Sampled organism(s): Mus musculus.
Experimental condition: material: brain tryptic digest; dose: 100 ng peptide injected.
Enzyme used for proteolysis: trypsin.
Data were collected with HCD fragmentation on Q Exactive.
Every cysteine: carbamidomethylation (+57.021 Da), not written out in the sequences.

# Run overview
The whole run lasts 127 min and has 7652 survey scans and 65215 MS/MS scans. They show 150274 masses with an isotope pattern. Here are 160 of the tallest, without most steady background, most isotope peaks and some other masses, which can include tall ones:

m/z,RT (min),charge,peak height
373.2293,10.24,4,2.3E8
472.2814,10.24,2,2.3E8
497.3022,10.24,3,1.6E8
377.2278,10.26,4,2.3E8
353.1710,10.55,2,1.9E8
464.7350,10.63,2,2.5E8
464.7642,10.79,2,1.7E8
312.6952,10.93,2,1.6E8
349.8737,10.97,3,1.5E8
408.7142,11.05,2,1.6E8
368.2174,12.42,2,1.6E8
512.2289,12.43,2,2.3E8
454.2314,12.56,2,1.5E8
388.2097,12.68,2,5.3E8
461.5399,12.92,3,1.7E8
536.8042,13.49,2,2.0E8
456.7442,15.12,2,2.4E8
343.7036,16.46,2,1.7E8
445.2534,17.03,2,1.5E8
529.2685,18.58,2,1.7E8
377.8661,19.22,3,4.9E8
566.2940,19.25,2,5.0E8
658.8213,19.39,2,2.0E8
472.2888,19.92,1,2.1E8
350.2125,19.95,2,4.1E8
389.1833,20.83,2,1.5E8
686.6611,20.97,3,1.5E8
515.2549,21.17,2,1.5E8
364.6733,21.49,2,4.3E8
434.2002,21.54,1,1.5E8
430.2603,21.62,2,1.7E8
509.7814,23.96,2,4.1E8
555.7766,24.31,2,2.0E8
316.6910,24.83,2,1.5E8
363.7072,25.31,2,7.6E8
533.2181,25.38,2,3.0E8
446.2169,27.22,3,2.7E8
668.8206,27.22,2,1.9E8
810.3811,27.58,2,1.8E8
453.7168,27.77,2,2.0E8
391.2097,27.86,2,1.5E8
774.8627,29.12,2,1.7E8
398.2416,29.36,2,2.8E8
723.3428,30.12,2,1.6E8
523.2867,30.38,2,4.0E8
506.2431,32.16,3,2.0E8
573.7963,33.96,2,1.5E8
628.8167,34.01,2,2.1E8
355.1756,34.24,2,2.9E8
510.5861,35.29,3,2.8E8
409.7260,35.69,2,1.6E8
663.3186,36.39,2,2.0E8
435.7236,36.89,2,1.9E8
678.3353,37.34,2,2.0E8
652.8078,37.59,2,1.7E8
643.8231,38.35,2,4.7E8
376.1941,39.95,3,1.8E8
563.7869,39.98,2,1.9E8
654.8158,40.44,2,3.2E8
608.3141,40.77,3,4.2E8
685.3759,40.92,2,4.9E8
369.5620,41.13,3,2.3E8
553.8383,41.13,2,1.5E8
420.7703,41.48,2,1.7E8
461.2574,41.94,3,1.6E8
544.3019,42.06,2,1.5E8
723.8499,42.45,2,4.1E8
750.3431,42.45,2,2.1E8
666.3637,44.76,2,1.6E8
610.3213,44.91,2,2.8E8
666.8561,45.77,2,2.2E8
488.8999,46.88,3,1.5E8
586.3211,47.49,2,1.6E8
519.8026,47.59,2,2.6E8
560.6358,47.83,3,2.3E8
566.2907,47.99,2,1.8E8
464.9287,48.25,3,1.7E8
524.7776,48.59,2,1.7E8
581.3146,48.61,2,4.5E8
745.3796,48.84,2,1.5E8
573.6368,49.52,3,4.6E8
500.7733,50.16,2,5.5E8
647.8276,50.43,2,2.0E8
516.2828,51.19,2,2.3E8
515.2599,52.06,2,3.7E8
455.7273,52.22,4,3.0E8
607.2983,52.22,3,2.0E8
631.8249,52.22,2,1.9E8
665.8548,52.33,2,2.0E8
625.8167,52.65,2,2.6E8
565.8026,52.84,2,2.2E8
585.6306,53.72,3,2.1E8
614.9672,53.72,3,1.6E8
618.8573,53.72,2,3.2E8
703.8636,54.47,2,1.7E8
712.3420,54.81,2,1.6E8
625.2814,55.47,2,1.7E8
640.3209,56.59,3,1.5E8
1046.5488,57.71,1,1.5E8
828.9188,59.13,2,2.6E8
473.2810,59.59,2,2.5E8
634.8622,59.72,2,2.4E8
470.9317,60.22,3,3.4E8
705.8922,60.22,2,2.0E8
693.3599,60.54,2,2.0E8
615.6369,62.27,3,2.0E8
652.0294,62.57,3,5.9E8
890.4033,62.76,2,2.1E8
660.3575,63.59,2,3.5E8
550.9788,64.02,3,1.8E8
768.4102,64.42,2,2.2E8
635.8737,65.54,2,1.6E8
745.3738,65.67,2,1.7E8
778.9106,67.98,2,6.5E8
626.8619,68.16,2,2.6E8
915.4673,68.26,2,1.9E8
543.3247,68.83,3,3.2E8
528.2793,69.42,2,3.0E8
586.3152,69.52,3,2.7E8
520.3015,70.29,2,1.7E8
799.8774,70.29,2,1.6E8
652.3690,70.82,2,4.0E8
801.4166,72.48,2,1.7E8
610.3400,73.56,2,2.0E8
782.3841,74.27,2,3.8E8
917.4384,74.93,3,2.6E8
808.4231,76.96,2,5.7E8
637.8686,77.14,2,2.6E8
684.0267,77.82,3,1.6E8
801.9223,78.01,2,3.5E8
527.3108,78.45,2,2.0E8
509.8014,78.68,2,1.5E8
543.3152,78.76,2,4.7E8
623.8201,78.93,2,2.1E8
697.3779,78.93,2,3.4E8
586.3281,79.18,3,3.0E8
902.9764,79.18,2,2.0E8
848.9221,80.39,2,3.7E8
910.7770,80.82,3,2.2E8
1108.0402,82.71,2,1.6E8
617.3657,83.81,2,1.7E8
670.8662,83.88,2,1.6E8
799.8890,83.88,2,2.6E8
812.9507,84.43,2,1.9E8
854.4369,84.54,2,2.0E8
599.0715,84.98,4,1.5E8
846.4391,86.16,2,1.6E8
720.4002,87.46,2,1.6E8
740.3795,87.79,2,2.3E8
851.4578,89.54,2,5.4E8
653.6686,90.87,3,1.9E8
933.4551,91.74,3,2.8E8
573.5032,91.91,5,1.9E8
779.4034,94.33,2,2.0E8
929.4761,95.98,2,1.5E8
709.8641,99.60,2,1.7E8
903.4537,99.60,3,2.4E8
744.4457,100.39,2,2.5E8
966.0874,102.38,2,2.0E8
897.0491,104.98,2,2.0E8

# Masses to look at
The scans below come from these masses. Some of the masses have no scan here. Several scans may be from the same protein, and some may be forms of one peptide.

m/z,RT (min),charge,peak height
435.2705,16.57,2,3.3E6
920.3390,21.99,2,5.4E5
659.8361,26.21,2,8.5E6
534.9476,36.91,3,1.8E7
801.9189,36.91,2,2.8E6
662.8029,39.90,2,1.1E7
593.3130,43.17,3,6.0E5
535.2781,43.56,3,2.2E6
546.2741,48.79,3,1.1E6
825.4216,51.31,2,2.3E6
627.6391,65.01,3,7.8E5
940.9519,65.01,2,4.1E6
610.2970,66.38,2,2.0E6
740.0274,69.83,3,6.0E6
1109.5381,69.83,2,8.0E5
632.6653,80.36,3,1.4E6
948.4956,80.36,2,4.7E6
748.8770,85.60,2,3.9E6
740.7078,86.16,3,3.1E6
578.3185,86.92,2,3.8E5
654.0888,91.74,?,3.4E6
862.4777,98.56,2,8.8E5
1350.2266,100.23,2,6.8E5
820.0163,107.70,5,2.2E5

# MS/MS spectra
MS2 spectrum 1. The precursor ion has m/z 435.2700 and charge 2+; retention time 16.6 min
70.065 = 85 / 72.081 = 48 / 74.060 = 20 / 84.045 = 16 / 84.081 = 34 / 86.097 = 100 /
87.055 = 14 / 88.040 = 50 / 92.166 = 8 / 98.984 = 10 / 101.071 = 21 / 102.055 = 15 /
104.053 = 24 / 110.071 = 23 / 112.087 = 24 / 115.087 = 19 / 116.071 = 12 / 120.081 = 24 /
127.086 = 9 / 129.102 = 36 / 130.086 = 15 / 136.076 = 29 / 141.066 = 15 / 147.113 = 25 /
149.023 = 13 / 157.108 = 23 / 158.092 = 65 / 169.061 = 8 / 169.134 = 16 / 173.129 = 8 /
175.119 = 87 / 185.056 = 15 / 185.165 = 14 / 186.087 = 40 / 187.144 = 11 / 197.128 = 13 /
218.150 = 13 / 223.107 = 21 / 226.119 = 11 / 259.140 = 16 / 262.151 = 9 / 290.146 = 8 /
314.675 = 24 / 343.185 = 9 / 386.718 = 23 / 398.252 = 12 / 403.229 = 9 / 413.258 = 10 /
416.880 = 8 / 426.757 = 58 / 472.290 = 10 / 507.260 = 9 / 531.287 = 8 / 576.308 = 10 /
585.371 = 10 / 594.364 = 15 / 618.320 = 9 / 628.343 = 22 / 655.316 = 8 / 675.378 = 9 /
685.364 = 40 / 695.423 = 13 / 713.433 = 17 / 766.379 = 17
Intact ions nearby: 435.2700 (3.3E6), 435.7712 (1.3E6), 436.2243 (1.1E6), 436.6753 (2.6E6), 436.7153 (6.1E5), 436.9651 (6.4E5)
Labelled peaks: 175.119 is y1, 472.290 is y4, 585.371 is y5, 713.433 is y6, 398.252 is b3, 695.423 is b6, 157.108 is y1-H2O, 158.092 is y1-NH3, 259.140 is y2-NH3, 426.757 is p-NH3²⁺, 70.065 is immonium P, 72.081 is immonium V, 74.060 is immonium T, 84.045 is immonium Q-NH3, 86.097 is immonium L/I, 101.071 is immonium Q, 112.087 is immonium R-NH3
Peptide call: RQLPVTR (prob. 0.99)
Source protein: F-actin-capping protein subunit alpha-2 (Capza2, P47754) (or a close relative)

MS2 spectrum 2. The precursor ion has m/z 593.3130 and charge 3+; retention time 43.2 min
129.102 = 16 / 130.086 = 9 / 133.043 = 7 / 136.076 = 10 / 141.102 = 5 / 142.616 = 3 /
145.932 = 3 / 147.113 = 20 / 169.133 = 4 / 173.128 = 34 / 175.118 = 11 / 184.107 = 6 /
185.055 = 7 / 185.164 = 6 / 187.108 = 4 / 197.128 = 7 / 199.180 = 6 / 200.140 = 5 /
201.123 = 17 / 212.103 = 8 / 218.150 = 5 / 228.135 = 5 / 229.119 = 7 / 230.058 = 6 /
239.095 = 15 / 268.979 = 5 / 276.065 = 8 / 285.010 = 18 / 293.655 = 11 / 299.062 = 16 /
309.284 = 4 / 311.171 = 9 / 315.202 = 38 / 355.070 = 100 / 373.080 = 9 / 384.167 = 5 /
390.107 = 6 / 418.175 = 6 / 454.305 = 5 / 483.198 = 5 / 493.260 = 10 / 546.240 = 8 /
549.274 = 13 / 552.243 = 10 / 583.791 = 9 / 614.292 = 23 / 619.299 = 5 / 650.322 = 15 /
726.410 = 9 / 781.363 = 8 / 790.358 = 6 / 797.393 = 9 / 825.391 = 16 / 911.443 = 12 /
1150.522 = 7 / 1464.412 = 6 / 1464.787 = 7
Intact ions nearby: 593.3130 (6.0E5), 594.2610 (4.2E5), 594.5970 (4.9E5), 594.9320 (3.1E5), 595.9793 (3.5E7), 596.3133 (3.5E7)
Labelled peaks: 147.113 is y1, 218.150 is y2, 315.202 is y3, 726.410 is y7, 418.175 is b3, 614.292 is b5, 825.391 is b7, 129.102 is y1-H2O, 130.086 is y1-NH3, 200.140 is y2-H2O, 201.123 is y2-NH3, 797.393 is a7, 311.171 is int(VPN), 133.043 is immonium C(cam)
Peptide call: KECPVPNVQNSPIPAK (prob. 0.99)
Source protein: AP2-associated protein kinase 1 (Aak1, Q3UHJ0)

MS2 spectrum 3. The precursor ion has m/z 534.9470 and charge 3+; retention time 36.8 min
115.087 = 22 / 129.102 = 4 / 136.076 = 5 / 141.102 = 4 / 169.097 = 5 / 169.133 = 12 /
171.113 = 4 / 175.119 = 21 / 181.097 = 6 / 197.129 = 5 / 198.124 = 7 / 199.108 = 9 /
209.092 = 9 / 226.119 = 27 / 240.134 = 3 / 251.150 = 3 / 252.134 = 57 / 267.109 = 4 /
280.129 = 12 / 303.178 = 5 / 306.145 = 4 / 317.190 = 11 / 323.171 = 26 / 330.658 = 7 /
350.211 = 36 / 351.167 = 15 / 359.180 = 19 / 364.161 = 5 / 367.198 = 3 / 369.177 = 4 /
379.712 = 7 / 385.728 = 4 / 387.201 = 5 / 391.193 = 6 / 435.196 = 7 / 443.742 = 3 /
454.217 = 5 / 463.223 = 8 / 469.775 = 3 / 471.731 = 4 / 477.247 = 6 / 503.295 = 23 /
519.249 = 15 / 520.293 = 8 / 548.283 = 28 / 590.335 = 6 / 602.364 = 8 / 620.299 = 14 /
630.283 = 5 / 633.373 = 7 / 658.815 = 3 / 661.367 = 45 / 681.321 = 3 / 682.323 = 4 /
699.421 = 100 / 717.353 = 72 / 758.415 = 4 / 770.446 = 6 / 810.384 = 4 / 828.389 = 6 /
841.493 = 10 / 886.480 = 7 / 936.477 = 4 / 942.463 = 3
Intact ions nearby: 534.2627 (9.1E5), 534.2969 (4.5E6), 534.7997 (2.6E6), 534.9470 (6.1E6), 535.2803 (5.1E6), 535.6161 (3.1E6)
Labelled peaks: 175.119 is y1, 391.193 is y3, 519.249 is y4, 620.299 is y5, 717.353 is y6, 359.180 is y6²⁺, 942.463 is y8, 471.731 is y8²⁺, 169.097 is b2, 435.196 is b4, 548.283 is b5, 661.367 is b6, 758.415 is b7, 379.712 is b7²⁺, 886.480 is b8, 443.742 is b8²⁺, 828.389 is y7-NH3, 463.223 is y8-NH3²⁺, 280.129 is b3-H2O, 141.102 is a2, 633.373 is a6, 323.171 is int(PQP), 364.161 is int(PEH), 477.247 is int(PEHI)
Peptide call: APEHIIPQPTQTDR (prob. 0.99)
Source protein: Microtubule-associated protein 1A (Map1a, Q9QYR6)
Looks chimeric with: EPAAPVSIQR [z=2] - 303.178 is y2, 369.177 is b4, 503.295 is y4, 602.364 is y5, 770.446 is y7, 841.493 is y8

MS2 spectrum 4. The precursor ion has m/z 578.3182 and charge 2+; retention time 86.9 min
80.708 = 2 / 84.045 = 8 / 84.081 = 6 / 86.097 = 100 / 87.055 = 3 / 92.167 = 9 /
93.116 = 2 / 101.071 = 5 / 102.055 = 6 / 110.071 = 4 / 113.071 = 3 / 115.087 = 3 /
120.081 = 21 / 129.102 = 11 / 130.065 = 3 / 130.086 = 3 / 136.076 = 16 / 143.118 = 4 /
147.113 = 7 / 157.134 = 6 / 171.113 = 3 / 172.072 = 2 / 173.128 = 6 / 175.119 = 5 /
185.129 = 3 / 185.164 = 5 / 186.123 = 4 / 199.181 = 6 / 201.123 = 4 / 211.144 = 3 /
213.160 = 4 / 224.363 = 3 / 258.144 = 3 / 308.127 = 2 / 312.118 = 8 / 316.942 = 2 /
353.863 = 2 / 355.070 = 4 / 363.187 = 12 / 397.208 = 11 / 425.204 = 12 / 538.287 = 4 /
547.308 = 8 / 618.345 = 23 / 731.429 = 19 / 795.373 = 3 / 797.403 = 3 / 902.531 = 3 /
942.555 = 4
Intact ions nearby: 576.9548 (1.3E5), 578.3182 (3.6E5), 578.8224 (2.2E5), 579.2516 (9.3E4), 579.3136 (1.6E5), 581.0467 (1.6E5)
Labelled peaks: 147.113 is y1, 363.187 is y3, 547.308 is y5, 618.345 is y6, 731.429 is y7, 312.118 is b3, 425.204 is b4, 538.287 is b5, 129.102 is y1-H2O, 130.086 is y1-NH3, 258.144 is y2-H2O, 84.045 is a1, 397.208 is a4, 157.134 is int(AL-CO), 173.128 is int(IS-CO), 185.129 is int(AL), 201.123 is int(IS), 84.081 is immonium K-NH3, 86.097 is immonium L/I, 101.071 is immonium Q, 102.055 is immonium E
Peptide call: (-17.03)-QEALLAAISEK (prob. 0.99)
Source protein: ERC protein 2 (Erc2, Q6PH08) (or a close relative)

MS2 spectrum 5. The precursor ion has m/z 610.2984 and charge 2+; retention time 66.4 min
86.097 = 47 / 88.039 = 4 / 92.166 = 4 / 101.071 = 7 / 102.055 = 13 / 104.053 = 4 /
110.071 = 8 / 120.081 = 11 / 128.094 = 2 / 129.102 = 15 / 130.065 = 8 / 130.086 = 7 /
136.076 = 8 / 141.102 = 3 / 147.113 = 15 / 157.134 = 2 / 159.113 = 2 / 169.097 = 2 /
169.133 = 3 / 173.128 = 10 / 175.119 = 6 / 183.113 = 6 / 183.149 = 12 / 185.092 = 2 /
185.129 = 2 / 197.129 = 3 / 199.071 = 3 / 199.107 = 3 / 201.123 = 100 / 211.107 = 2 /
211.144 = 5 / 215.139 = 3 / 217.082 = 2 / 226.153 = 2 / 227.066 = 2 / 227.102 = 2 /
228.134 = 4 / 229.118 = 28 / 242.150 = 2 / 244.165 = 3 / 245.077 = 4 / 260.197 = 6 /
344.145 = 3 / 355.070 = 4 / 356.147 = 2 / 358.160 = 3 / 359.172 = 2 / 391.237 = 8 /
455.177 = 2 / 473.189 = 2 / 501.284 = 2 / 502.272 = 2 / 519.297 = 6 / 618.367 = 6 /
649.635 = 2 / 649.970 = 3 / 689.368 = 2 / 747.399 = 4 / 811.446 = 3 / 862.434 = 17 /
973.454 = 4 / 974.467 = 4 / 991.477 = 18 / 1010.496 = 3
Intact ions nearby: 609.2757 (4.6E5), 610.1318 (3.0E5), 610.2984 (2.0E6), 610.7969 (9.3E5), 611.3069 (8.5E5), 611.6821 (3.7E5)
Labelled peaks: 147.113 is y1, 260.197 is y2, 391.237 is y3, 519.297 is y4, 618.367 is y5, 862.434 is y7, 991.477 is y8, 229.118 is b2, 358.160 is b3, 473.189 is b4, 129.102 is y1-H2O, 130.086 is y1-NH3, 501.284 is y4-H2O, 502.272 is y4-NH3, 211.107 is b2-H2O, 455.177 is b4-H2O, 88.039 is a1, 201.123 is a2, 217.082 is int(ED-CO), 227.066 is int(ED-H2O), 228.134 is int(VQ), 245.077 is int(ED), 344.145 is int(DEV), 359.172 is int(VQM), 86.097 is immonium L/I, 101.071 is immonium Q, 102.055 is immonium E, 104.053 is immonium M
Peptide call: DLEDEVQMLK (prob. 0.99)
Source protein: ERC protein 2 (Erc2, Q6PH08)

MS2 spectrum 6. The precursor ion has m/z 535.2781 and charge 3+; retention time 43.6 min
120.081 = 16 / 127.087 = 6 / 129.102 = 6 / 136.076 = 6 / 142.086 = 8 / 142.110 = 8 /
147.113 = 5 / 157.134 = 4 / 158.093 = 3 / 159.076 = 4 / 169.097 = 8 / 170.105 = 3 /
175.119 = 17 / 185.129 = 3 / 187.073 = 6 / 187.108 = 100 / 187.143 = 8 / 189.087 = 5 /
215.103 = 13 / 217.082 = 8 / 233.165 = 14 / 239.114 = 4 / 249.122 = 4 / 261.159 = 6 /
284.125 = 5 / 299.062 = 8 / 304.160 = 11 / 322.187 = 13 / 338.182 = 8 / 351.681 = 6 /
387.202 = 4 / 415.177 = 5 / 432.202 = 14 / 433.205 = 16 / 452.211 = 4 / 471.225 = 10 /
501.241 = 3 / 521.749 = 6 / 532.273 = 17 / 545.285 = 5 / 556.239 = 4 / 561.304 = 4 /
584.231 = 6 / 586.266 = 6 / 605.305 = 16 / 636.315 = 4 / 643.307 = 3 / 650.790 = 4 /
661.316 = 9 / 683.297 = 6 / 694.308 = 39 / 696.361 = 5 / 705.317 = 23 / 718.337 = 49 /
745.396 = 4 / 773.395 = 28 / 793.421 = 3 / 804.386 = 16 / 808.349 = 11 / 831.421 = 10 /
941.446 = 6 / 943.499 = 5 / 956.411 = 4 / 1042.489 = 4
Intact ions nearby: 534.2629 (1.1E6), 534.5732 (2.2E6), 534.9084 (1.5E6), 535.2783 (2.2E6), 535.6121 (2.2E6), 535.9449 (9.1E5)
Labelled peaks: 175.119 is y1, 304.160 is y2, 433.205 is y3, 532.273 is y4, 661.316 is y5, 718.337 is y6, 831.421 is y7, 185.129 is b2, 322.187 is b3, 605.305 is b6, 351.681 is b7²⁺, 773.395 is b8, 387.202 is b8²⁺, 943.499 is b10, 158.093 is y1-NH3, 643.307 is y5-H2O, 157.134 is a2, 745.396 is a8, 284.125 is int(PGE), 452.211 is int(PGEPA)
Peptide call: ALHPGEPALGEVEER (prob. 0.99)
Source protein: Microtubule-associated protein 1A (Map1a, Q9QYR6)

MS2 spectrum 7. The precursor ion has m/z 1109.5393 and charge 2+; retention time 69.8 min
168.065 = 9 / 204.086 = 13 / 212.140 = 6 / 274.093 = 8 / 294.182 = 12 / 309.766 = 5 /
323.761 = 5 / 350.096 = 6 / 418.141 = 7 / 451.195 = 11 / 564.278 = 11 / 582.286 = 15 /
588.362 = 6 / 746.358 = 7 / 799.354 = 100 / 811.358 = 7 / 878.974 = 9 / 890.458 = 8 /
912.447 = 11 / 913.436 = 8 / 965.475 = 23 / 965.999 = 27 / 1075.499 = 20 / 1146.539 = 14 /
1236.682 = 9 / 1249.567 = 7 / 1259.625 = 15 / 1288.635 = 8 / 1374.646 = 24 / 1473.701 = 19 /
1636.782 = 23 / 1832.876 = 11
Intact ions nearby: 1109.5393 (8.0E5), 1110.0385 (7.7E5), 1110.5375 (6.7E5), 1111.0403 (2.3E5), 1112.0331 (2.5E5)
Labelled peaks: 451.195 is y4, 799.354 is y7, 912.447 is y8, 1075.499 is y9, 1146.539 is y10, 1259.625 is y11, 1374.646 is y12, 1473.701 is y13, 1636.782 is y14, 1832.876 is y16, 965.475 is y17²⁺, 582.286 is b7, 564.278 is b7-H2O, 1288.635 is b13-H2O, 294.182 is int(PPV)
Peptide call: GSSGPPVYVDLAYIPNHCSGK (prob. 0.99)
Source protein: Microtubule-associated protein 1A (Map1a, Q9QYR6)

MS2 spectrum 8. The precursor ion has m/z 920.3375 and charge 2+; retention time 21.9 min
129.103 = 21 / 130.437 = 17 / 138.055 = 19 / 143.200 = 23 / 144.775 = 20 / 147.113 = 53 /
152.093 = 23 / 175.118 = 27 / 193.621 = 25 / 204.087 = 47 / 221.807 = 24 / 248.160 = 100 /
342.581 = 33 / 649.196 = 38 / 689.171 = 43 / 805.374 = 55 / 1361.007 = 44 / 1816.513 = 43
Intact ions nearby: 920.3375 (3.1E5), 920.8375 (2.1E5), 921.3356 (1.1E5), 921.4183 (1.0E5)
Labelled peaks: none
Peptide call: unassigned

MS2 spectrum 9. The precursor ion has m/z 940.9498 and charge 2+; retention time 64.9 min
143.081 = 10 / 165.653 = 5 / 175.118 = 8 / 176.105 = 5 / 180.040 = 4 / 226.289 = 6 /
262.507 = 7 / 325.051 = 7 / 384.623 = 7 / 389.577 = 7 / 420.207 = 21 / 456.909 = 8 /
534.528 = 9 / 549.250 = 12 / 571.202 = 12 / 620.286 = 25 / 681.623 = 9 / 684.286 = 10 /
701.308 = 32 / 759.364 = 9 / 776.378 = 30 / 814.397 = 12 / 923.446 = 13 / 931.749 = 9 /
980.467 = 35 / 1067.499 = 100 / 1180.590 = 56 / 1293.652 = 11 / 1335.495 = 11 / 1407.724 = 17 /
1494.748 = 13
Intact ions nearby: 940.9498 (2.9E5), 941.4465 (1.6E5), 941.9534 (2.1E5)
Labelled peaks: 420.207 is y4, 549.250 is y5, 620.286 is y6, 776.378 is y8, 923.446 is y9, 980.467 is y10, 1067.499 is y11, 1180.590 is y12, 1293.652 is y13, 1407.724 is y14, 1494.748 is y15, 143.081 is b2, 701.308 is b7, 814.397 is b8, 759.364 is y8-NH3, 571.202 is b6-NH3, 684.286 is b7-NH3
Peptide call: AAEDSNLISGFGVAEGSEK (prob. 0.99)
Source protein: AP2-associated protein kinase 1 (Aak1, Q3UHJ0)

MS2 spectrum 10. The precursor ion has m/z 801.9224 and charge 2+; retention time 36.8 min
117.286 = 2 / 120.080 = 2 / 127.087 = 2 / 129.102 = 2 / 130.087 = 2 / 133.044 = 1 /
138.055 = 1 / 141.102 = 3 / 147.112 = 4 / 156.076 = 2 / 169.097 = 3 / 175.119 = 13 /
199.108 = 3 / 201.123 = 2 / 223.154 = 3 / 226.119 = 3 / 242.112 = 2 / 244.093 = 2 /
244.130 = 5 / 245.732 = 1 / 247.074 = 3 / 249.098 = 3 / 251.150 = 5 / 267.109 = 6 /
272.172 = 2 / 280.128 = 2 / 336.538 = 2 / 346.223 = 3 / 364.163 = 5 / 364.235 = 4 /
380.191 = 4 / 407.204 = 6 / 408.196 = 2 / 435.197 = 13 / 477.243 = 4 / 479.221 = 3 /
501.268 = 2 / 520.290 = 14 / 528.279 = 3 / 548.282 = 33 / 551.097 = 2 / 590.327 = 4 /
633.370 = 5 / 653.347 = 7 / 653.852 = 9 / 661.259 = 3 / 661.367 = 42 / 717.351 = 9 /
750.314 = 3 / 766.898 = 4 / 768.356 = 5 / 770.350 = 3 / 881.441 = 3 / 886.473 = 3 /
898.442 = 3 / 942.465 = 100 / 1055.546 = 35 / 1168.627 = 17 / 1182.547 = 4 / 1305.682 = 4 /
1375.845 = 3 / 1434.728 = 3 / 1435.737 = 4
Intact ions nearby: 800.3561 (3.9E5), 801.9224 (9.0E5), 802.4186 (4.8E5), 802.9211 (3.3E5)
The same neutral mass as scan 3, at another charge and at about the same time. The peaks in common include that scan's b2, b4, b5, b6, b8, y1, y6 and y8.
Labelled peaks: 175.119 is y1, 717.351 is y6, 942.465 is y8, 1055.546 is y9, 528.279 is y9²⁺, 1168.627 is y10, 1305.682 is y11, 653.347 is y11²⁺, 1434.728 is y12, 169.097 is b2, 435.197 is b4, 548.282 is b5, 661.367 is b6, 886.473 is b8, 280.128 is b3-H2O, 141.102 is a2, 407.204 is a4, 520.290 is a5, 633.370 is a6, 199.108 is int(PT), 223.154 is int(HI-CO), 226.119 is int(PQ), 249.098 is int(EH-H2O), 251.150 is int(HI), 267.109 is int(EH), 364.163 is int(PEH), 364.235 is int(HII), 380.191 is int(EHI), 477.243 is int(PEHI), 590.327 is int(PEHII), 653.852 is y11²⁺ 13C, 1435.737 is y12 13C
Peptide call: APEHIIPQPTQTDR (prob. 0.99)
Source protein: Microtubule-associated protein 1A (Map1a, Q9QYR6)

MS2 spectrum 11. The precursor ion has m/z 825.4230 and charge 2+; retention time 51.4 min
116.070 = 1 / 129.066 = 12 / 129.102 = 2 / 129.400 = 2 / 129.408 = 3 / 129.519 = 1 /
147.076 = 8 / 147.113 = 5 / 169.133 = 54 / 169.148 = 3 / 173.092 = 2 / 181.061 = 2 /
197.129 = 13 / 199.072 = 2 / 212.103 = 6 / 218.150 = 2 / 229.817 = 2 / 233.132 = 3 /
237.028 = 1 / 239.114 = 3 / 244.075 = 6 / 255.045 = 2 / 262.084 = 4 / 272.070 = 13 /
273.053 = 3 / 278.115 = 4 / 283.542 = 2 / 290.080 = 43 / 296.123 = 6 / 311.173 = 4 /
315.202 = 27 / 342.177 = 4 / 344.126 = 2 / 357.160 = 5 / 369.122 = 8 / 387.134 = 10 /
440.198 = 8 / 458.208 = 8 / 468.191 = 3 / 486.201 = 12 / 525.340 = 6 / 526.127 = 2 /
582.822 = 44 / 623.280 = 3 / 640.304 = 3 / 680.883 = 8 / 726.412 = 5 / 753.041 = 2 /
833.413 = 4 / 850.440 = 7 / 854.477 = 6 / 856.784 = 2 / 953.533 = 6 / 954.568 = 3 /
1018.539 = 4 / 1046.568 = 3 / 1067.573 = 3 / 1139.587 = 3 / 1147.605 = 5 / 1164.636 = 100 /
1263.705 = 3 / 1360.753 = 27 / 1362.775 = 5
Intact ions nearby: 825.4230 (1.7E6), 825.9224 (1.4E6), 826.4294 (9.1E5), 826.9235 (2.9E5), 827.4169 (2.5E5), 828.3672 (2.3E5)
Relative to scan 2, the neutral mass is about 128.09 Da lighter. The peaks in common include that scan's y1, y2, y3 and y7. Shifted by that mass: that scan's b3 to 290.080 (b2 here), b5 to 486.201 (b4 here).
Labelled peaks: 147.113 is y1, 218.150 is y2, 315.202 is y3, 525.340 is y5, 726.412 is y7, 854.477 is y8, 953.533 is y9, 1164.636 is y11, 582.822 is y11²⁺, 1263.705 is y12, 1360.753 is y13, 680.883 is y13²⁺, 290.080 is b2, 387.134 is b3, 486.201 is b4, 129.102 is y1-H2O, 1147.605 is y11-NH3, 272.070 is b2-H2O, 369.122 is b3-H2O, 468.191 is b4-H2O, 262.084 is a2, 458.208 is a4, 169.133 is int(PV-CO), 197.129 is int(PV), 212.103 is int(PN), 311.173 is int(VPN), 342.177 is int(NVQ), 357.160 is int(CPV), 640.304 is int(PNVQNS)
Peptide call: ECPVPNVQNSPIPAK (prob. 0.99)
Source protein: AP2-associated protein kinase 1 (Aak1, Q3UHJ0)

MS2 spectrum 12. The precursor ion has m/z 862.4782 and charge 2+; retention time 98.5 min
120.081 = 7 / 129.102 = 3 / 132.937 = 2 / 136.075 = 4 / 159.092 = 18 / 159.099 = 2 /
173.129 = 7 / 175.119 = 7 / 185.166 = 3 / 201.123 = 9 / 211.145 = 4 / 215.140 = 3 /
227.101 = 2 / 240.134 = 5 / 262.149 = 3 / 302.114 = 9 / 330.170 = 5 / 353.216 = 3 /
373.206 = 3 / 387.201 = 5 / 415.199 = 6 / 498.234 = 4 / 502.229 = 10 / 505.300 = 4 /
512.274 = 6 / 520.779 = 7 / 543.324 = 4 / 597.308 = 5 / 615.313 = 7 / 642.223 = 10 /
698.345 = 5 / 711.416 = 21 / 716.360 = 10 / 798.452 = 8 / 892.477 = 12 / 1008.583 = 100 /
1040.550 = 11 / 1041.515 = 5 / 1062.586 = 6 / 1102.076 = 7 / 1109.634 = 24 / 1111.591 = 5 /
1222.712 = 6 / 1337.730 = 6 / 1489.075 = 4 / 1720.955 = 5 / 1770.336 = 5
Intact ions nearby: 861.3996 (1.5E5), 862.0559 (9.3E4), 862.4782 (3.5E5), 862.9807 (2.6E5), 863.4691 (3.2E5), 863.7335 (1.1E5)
Labelled peaks: 175.119 is y1, 262.149 is y2, 543.324 is y5, 711.416 is y7, 798.452 is y8, 1008.583 is y10, 1109.634 is y11, 1222.712 is y12, 1337.730 is y13, 201.123 is b2, 387.201 is b3, 502.229 is b4, 615.313 is b5, 716.360 is b6, 597.308 is b5-H2O, 698.345 is b6-H2O, 173.129 is a2, 211.145 is int(PL), 215.140 is int(LT), 302.114 is int(WD), 353.216 is int(APLA), 415.199 is int(LWD), 159.092 is immonium W
Peptide call: SLWDLTPLSPAPLASR (prob. 0.99)
Source protein: Microtubule-associated protein 1A (Map1a, Q9QYR6)

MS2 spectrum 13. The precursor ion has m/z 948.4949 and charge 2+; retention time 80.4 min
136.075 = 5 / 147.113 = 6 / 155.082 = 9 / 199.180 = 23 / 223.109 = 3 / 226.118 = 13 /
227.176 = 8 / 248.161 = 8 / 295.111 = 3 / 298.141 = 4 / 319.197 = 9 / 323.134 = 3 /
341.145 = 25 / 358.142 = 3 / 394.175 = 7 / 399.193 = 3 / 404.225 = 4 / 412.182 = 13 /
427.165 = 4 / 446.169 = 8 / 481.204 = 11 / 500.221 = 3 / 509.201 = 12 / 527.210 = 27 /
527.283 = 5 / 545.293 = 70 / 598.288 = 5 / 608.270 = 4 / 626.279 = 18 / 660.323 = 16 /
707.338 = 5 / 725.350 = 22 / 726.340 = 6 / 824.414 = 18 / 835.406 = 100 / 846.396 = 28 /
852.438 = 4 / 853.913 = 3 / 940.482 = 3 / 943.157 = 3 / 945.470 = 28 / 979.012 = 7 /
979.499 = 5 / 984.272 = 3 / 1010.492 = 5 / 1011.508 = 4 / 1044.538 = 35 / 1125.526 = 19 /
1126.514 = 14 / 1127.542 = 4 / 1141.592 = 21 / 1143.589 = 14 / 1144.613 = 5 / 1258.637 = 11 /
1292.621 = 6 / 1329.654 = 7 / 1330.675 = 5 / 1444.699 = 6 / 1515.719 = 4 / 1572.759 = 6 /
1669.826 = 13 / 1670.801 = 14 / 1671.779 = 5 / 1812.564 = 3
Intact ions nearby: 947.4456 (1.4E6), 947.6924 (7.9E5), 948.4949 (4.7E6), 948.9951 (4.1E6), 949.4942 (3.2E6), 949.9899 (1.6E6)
Labelled peaks: 147.113 is y1, 248.161 is y2, 319.197 is y3, 545.293 is y5, 660.323 is y6, 846.396 is y7, 945.470 is y8, 1044.538 is y9, 1258.637 is y11, 1329.654 is y12, 1444.699 is y13, 1515.719 is y14, 1572.759 is y15, 1669.826 is y16, 835.406 is y16²⁺, 227.176 is b2, 852.438 is b9, 527.283 is y5-H2O, 199.180 is a2, 155.082 is int(PG), 226.118 is int(PGA), 298.141 is int(PEA), 341.145 is int(PGAD), 412.182 is int(PGADA), 527.210 is int(PGADAD)
Peptide call: IIPGADADVVVWDPEATK (prob. 0.99)
Source protein: Dihydropyrimidinase-related protein 5 (Dpysl5, Q9EQF6)

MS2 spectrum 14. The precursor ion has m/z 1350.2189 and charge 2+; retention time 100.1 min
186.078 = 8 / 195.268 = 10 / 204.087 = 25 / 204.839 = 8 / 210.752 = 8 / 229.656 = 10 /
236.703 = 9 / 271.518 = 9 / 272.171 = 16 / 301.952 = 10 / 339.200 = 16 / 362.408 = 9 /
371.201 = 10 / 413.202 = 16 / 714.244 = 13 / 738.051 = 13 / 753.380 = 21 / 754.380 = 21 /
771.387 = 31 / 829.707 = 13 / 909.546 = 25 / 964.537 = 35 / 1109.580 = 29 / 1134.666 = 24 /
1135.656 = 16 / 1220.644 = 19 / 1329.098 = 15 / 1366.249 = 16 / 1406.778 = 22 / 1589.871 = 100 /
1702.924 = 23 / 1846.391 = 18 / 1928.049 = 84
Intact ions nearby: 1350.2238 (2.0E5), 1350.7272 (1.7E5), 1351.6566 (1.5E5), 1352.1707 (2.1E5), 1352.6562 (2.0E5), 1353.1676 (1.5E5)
Labelled peaks: 272.171 is y2, 909.546 is y8, 1134.666 is y11, 1589.871 is y16, 1702.924 is y17, 1928.049 is y19, 964.537 is y19²⁺, 771.387 is b8, 1109.580 is b11, 753.380 is b8-H2O, 339.200 is int(LPQ), 413.202 is int(PSLD), 754.380 is b8-H2O 13C
Peptide call: APSLDSSLPQLPSPSSPGAPLLSNLPR as its M+1 isotope (prob. 0.35)

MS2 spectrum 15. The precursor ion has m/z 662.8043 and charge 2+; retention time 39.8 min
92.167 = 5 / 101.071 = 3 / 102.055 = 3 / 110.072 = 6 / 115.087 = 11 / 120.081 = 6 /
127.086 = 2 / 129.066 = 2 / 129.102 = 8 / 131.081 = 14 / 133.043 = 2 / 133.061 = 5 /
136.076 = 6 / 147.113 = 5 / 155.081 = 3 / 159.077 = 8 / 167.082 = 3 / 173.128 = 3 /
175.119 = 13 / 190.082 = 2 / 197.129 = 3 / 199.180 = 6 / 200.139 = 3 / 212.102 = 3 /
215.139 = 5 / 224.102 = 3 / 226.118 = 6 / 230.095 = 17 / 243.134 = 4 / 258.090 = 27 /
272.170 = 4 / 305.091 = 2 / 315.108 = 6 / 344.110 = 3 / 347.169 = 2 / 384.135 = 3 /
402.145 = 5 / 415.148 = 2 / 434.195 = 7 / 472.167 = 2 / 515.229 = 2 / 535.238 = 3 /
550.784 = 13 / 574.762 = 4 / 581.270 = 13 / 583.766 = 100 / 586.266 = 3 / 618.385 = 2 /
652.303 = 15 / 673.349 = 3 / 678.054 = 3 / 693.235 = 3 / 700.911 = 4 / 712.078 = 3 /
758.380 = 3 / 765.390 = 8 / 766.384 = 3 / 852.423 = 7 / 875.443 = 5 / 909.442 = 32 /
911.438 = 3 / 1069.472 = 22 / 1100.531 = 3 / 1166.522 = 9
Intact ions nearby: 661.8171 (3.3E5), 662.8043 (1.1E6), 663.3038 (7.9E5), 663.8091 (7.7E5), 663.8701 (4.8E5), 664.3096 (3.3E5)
Labelled peaks: 175.119 is y1, 347.169 is y3, 434.195 is y4, 581.270 is y5, 652.303 is y6, 765.390 is y7, 852.423 is y8, 909.442 is y9, 1069.472 is y10, 535.238 is y10²⁺, 1166.522 is y11, 583.766 is y11²⁺, 159.077 is b2, 574.762 is y11-H2O²⁺, 131.081 is a2, 230.095 is int(PC-CO), 258.090 is int(PC), 305.091 is int(CGS), 402.145 is int(PCGS), 515.229 is int(PCGSL), 586.266 is int(PCGSLA), 120.081 is immonium F, 133.043 is immonium C(cam)
Peptide call: SAPCGSLAFSGDR (prob. 0.99)
Source protein: Microtubule-associated protein 1A (Map1a, Q9QYR6)

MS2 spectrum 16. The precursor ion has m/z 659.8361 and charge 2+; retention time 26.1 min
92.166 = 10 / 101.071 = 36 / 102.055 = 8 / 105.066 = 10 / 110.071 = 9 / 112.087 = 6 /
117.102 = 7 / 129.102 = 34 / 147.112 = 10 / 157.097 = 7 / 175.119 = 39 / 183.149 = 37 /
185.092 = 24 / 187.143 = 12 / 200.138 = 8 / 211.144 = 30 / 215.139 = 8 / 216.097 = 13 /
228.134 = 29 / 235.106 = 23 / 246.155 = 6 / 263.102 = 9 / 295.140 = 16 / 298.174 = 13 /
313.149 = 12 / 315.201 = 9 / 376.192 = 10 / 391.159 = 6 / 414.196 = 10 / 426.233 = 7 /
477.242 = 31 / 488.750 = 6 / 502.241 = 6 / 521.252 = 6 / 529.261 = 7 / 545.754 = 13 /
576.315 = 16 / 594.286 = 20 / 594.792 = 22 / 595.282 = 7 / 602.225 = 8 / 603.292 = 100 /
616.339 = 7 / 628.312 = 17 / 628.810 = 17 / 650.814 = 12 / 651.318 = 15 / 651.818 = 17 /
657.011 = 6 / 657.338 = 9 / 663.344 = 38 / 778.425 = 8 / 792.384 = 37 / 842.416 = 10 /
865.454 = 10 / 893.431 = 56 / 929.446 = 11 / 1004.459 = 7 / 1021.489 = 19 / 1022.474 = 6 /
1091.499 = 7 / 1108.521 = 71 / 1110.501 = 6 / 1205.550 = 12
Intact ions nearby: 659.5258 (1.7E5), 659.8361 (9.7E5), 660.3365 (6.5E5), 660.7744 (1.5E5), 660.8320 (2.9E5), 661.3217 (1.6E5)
Labelled peaks: 175.119 is y1, 376.192 is y3, 477.242 is y4, 576.315 is y5, 663.344 is y6, 792.384 is y7, 893.431 is y8, 1021.489 is y9, 1108.521 is y10, 603.292 is y11²⁺, 211.144 is b2, 298.174 is b3, 426.233 is b4, 842.416 is b8, 1004.459 is y9-NH3, 502.241 is y9-H2O²⁺, 1091.499 is y10-NH3, 545.754 is y10-H2O²⁺, 594.286 is y11-H2O²⁺, 183.149 is a2, 651.318 is p-NH3²⁺, 157.097 is int(PS-CO), 185.092 is int(PS), 216.097 is int(SQ), 295.140 is int(PSQ-H2O), 313.149 is int(PSQ), 414.196 is int(PSQT), 101.071 is immonium Q, 102.055 is immonium E, 112.087 is immonium R-NH3, 594.792 is y11-H2O²⁺ 13C, 651.818 is p-NH3²⁺ 13C
Peptide call: LPSQTESVTSNR (prob. 0.99)
Source protein: AP2-associated protein kinase 1 (Aak1, Q3UHJ0)

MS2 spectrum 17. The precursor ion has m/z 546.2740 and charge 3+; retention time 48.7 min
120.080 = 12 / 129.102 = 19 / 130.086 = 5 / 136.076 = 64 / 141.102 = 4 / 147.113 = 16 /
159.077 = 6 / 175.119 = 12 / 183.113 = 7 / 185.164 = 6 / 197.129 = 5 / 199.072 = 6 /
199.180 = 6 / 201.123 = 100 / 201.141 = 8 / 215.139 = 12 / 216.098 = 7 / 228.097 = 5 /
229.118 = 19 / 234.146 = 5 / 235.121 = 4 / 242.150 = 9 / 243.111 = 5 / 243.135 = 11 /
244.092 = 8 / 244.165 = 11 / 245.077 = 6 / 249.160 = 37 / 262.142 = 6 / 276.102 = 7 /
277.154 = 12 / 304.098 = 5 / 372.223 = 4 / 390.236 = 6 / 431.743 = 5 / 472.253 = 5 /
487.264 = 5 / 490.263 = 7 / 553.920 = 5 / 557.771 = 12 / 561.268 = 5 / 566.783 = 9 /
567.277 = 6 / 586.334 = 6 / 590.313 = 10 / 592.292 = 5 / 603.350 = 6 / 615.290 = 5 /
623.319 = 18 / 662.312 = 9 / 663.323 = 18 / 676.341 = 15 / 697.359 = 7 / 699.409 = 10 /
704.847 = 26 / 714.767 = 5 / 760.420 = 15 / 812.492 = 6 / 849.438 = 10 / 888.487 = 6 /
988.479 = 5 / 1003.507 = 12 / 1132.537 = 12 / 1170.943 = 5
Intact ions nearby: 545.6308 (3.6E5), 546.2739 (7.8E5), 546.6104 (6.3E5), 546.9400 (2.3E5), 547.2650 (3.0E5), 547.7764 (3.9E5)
Labelled peaks: 147.113 is y1, 262.142 is y2, 390.236 is y3, 590.313 is y5, 760.420 is y7, 888.487 is y8, 1003.507 is y9, 1132.537 is y10, 566.783 is y10²⁺, 623.319 is y11²⁺, 704.847 is y12²⁺, 229.118 is b2, 129.102 is y1-H2O, 130.086 is y1-NH3, 372.223 is y3-H2O, 557.771 is y10-H2O²⁺, 201.123 is a2, 215.139 is int(LE-CO), 216.098 is int(DQ-CO), 242.150 is int(GLA), 243.135 is int(LE), 244.092 is int(DQ), 245.077 is int(ED), 249.160 is int(LY-CO), 277.154 is int(LY), 136.076 is immonium Y
Peptide call: DLYLEDQGLAEKDK (prob. 0.99)
Source protein: Microtubule-associated protein 1A (Map1a, Q9QYR6)

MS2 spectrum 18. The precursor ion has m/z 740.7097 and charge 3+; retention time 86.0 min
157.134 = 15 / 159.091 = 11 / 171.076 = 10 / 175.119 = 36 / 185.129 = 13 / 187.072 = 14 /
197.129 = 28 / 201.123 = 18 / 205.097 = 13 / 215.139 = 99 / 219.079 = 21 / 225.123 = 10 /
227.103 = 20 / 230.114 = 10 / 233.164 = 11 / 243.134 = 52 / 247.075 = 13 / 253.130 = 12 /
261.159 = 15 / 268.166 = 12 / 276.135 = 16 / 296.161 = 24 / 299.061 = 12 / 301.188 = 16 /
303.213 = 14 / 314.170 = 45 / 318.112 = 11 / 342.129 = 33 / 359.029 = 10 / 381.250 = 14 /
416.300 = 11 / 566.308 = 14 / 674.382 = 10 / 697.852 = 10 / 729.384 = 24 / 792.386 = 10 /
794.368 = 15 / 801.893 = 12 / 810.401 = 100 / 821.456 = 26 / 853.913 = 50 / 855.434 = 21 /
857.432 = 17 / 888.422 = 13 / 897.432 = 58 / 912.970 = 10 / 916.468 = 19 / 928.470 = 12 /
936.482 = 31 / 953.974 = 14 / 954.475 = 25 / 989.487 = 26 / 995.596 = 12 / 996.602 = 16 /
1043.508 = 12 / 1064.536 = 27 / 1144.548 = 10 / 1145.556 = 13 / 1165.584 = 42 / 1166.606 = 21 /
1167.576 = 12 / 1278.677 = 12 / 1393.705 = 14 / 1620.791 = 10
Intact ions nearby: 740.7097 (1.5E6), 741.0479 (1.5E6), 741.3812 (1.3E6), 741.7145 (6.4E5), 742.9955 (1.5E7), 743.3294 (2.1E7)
Labelled peaks: 175.119 is y1, 303.213 is y2, 416.300 is y3, 674.382 is y5, 821.456 is y6, 936.482 is y7, 1064.536 is y8, 1165.584 is y9, 1278.677 is y10, 1393.705 is y11, 810.401 is y13²⁺, 853.913 is y14²⁺, 897.432 is y15²⁺, 953.974 is y16²⁺, 989.487 is y17²⁺, 243.134 is b2, 314.170 is b3, 801.893 is y13-NH3²⁺, 888.422 is y15-H2O²⁺, 225.123 is b2-H2O, 296.161 is b3-H2O, 215.139 is a2, 157.134 is int(LA-CO), 185.129 is int(LA), 201.123 is int(LS), 227.103 is int(PE), 230.114 is int(TQ), 342.129 is int(PED), 954.475 is y16²⁺ 13C
Peptide call: ELALSSPEDLTQDFEELKR (prob. 0.99)
Source protein: Microtubule-associated protein 1A (Map1a, Q9QYR6)
Looks chimeric with: DMGEMVTQGQTDAQYMFLR [z=3] - 247.075 is b2, 566.308 is y4, 857.432 is y6, 928.470 is y7, 1144.548 is y9

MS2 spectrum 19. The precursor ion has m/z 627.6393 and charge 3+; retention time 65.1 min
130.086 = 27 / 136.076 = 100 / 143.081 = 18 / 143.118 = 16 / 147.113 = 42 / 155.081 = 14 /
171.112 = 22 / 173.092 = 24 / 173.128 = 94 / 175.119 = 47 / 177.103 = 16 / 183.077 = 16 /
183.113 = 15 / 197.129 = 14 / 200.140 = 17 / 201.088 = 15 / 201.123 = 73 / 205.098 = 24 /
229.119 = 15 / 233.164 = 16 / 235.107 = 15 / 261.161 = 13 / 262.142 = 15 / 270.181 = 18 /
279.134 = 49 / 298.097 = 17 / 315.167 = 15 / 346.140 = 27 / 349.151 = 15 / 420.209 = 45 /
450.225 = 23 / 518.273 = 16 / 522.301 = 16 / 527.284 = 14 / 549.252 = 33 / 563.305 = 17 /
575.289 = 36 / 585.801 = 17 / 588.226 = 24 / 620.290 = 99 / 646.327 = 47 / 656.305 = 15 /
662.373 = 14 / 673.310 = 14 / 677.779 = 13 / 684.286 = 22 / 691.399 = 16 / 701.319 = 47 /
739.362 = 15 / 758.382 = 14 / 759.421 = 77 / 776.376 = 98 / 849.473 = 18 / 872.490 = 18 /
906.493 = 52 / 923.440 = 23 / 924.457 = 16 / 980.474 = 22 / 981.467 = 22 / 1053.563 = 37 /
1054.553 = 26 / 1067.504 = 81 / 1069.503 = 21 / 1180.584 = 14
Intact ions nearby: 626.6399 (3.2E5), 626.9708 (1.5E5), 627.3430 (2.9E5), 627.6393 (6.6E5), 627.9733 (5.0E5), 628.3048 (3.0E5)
The same neutral mass as scan 9, in a different charge state and at about the same time. Shared peaks include that scan's y4, y5, y6, y8, y9, y10, y11 and y12.
Labelled peaks: 147.113 is y1, 420.209 is y4, 549.252 is y5, 620.290 is y6, 776.376 is y8, 923.440 is y9, 980.474 is y10, 1067.504 is y11, 1180.584 is y12, 143.081 is b2, 588.226 is b6, 701.319 is b7, 130.086 is y1-NH3, 173.092 is y3-H2O²⁺, 739.362 is y15-NH3²⁺, 684.286 is b7-NH3, 315.167 is int(SNL), 349.151 is int(SGFG)
Peptide call: AAEDSNLISGFGVAEGSEK (prob. 0.99)
Source protein: AP2-associated protein kinase 1 (Aak1, Q3UHJ0)

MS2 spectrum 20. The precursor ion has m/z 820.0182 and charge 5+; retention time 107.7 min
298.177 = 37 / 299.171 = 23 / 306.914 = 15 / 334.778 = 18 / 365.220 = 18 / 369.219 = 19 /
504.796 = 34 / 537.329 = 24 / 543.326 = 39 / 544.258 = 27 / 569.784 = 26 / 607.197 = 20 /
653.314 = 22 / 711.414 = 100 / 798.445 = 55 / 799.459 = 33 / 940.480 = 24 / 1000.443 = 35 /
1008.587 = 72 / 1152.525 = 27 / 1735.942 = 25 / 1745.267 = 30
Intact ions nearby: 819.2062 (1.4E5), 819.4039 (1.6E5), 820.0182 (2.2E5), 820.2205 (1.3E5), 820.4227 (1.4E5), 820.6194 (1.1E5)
Labelled peaks: 543.326 is y5, 711.414 is y7, 798.445 is y8, 1008.587 is y10, 504.796 is y10²⁺, 940.480 is b9, 299.171 is y6-NH3²⁺, 298.177 is int(PLS), 365.220 is int(PPGL)
Peptide call: FPPGLEVAEQSSGELGPGNEPAAHSLWDLTPLSPAPLASR as its M+1 isotope (prob. 0.45) / FPPGLEVAEQSSGELGPGN(+0.98)EPAAHSLWDLTPLSPAPLASR (prob. 0.10)
A deamidated peptide is hard to tell from a heavier isotope of the unmodified one.
Source protein: Microtubule-associated protein 1A (Map1a, Q9QYR6), if the peptide is right

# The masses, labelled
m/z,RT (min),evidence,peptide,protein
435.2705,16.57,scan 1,RQLPVTR,Capza2 (or a close relative)
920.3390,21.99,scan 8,no label,-
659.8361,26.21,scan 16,LPSQTESVTSNR,Aak1
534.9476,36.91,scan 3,APEHIIPQPTQTDR,Map1a
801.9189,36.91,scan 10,APEHIIPQPTQTDR,Map1a
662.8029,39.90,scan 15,SAPCGSLAFSGDR,Map1a
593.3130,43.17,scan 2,KECPVPNVQNSPIPAK,Aak1
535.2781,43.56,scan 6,ALHPGEPALGEVEER,Map1a
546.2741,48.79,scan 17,DLYLEDQGLAEKDK,Map1a
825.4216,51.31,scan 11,ECPVPNVQNSPIPAK,Aak1
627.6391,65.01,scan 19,AAEDSNLISGFGVAEGSEK,Aak1
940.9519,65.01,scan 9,AAEDSNLISGFGVAEGSEK,Aak1
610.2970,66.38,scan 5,DLEDEVQMLK,Erc2
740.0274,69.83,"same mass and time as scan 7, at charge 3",GSSGPPVYVDLAYIPNHCSGK,Map1a
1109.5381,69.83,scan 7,GSSGPPVYVDLAYIPNHCSGK,Map1a
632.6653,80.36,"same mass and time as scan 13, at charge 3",IIPGADADVVVWDPEATK,Dpysl5
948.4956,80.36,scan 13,IIPGADADVVVWDPEATK,Dpysl5
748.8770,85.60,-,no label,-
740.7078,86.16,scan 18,ELALSSPEDLTQDFEELKR,Map1a
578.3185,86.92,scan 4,(-17.03)-QEALLAAISEK,Erc2 (or a close relative)
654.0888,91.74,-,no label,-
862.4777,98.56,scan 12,SLWDLTPLSPAPLASR,Map1a
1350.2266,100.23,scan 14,APSLDSSLPQLPSPSSPGAPLLSNLPR as its M+1 isotope (only a guess),-
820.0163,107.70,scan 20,FPPGLEVAEQSSGELGPGNEPAAHSLWDLTPLSPAPLASR as its M+1 isotope (only a guess),"Map1a, if the peptide is right"

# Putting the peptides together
- Scans 2, 9, 11, 16 and 19: 4 peptides of AP2-associated protein kinase 1 (Aak1, Q3UHJ0). These scans cover residues 317-332, 842-853 and 892-910 of its 959 residues.
- Scans 3, 6, 7, 10, 12, 15, 17 and 18: 7 peptides of Microtubule-associated protein 1A (Map1a, Q9QYR6). These scans cover residues 522-540, 964-978, 1419-1432, 1486-1499, 2162-2174, 2273-2288 and 2658-2678 of its 2776 residues. Scan 20 may belong here too.
- Scans 4 and 5: 2 peptides of ERC protein 2 (Erc2, Q6PH08). These scans cover residues 396-405 and 856-866 of its 957 residues. 1 of the peptides could also come from a close relative.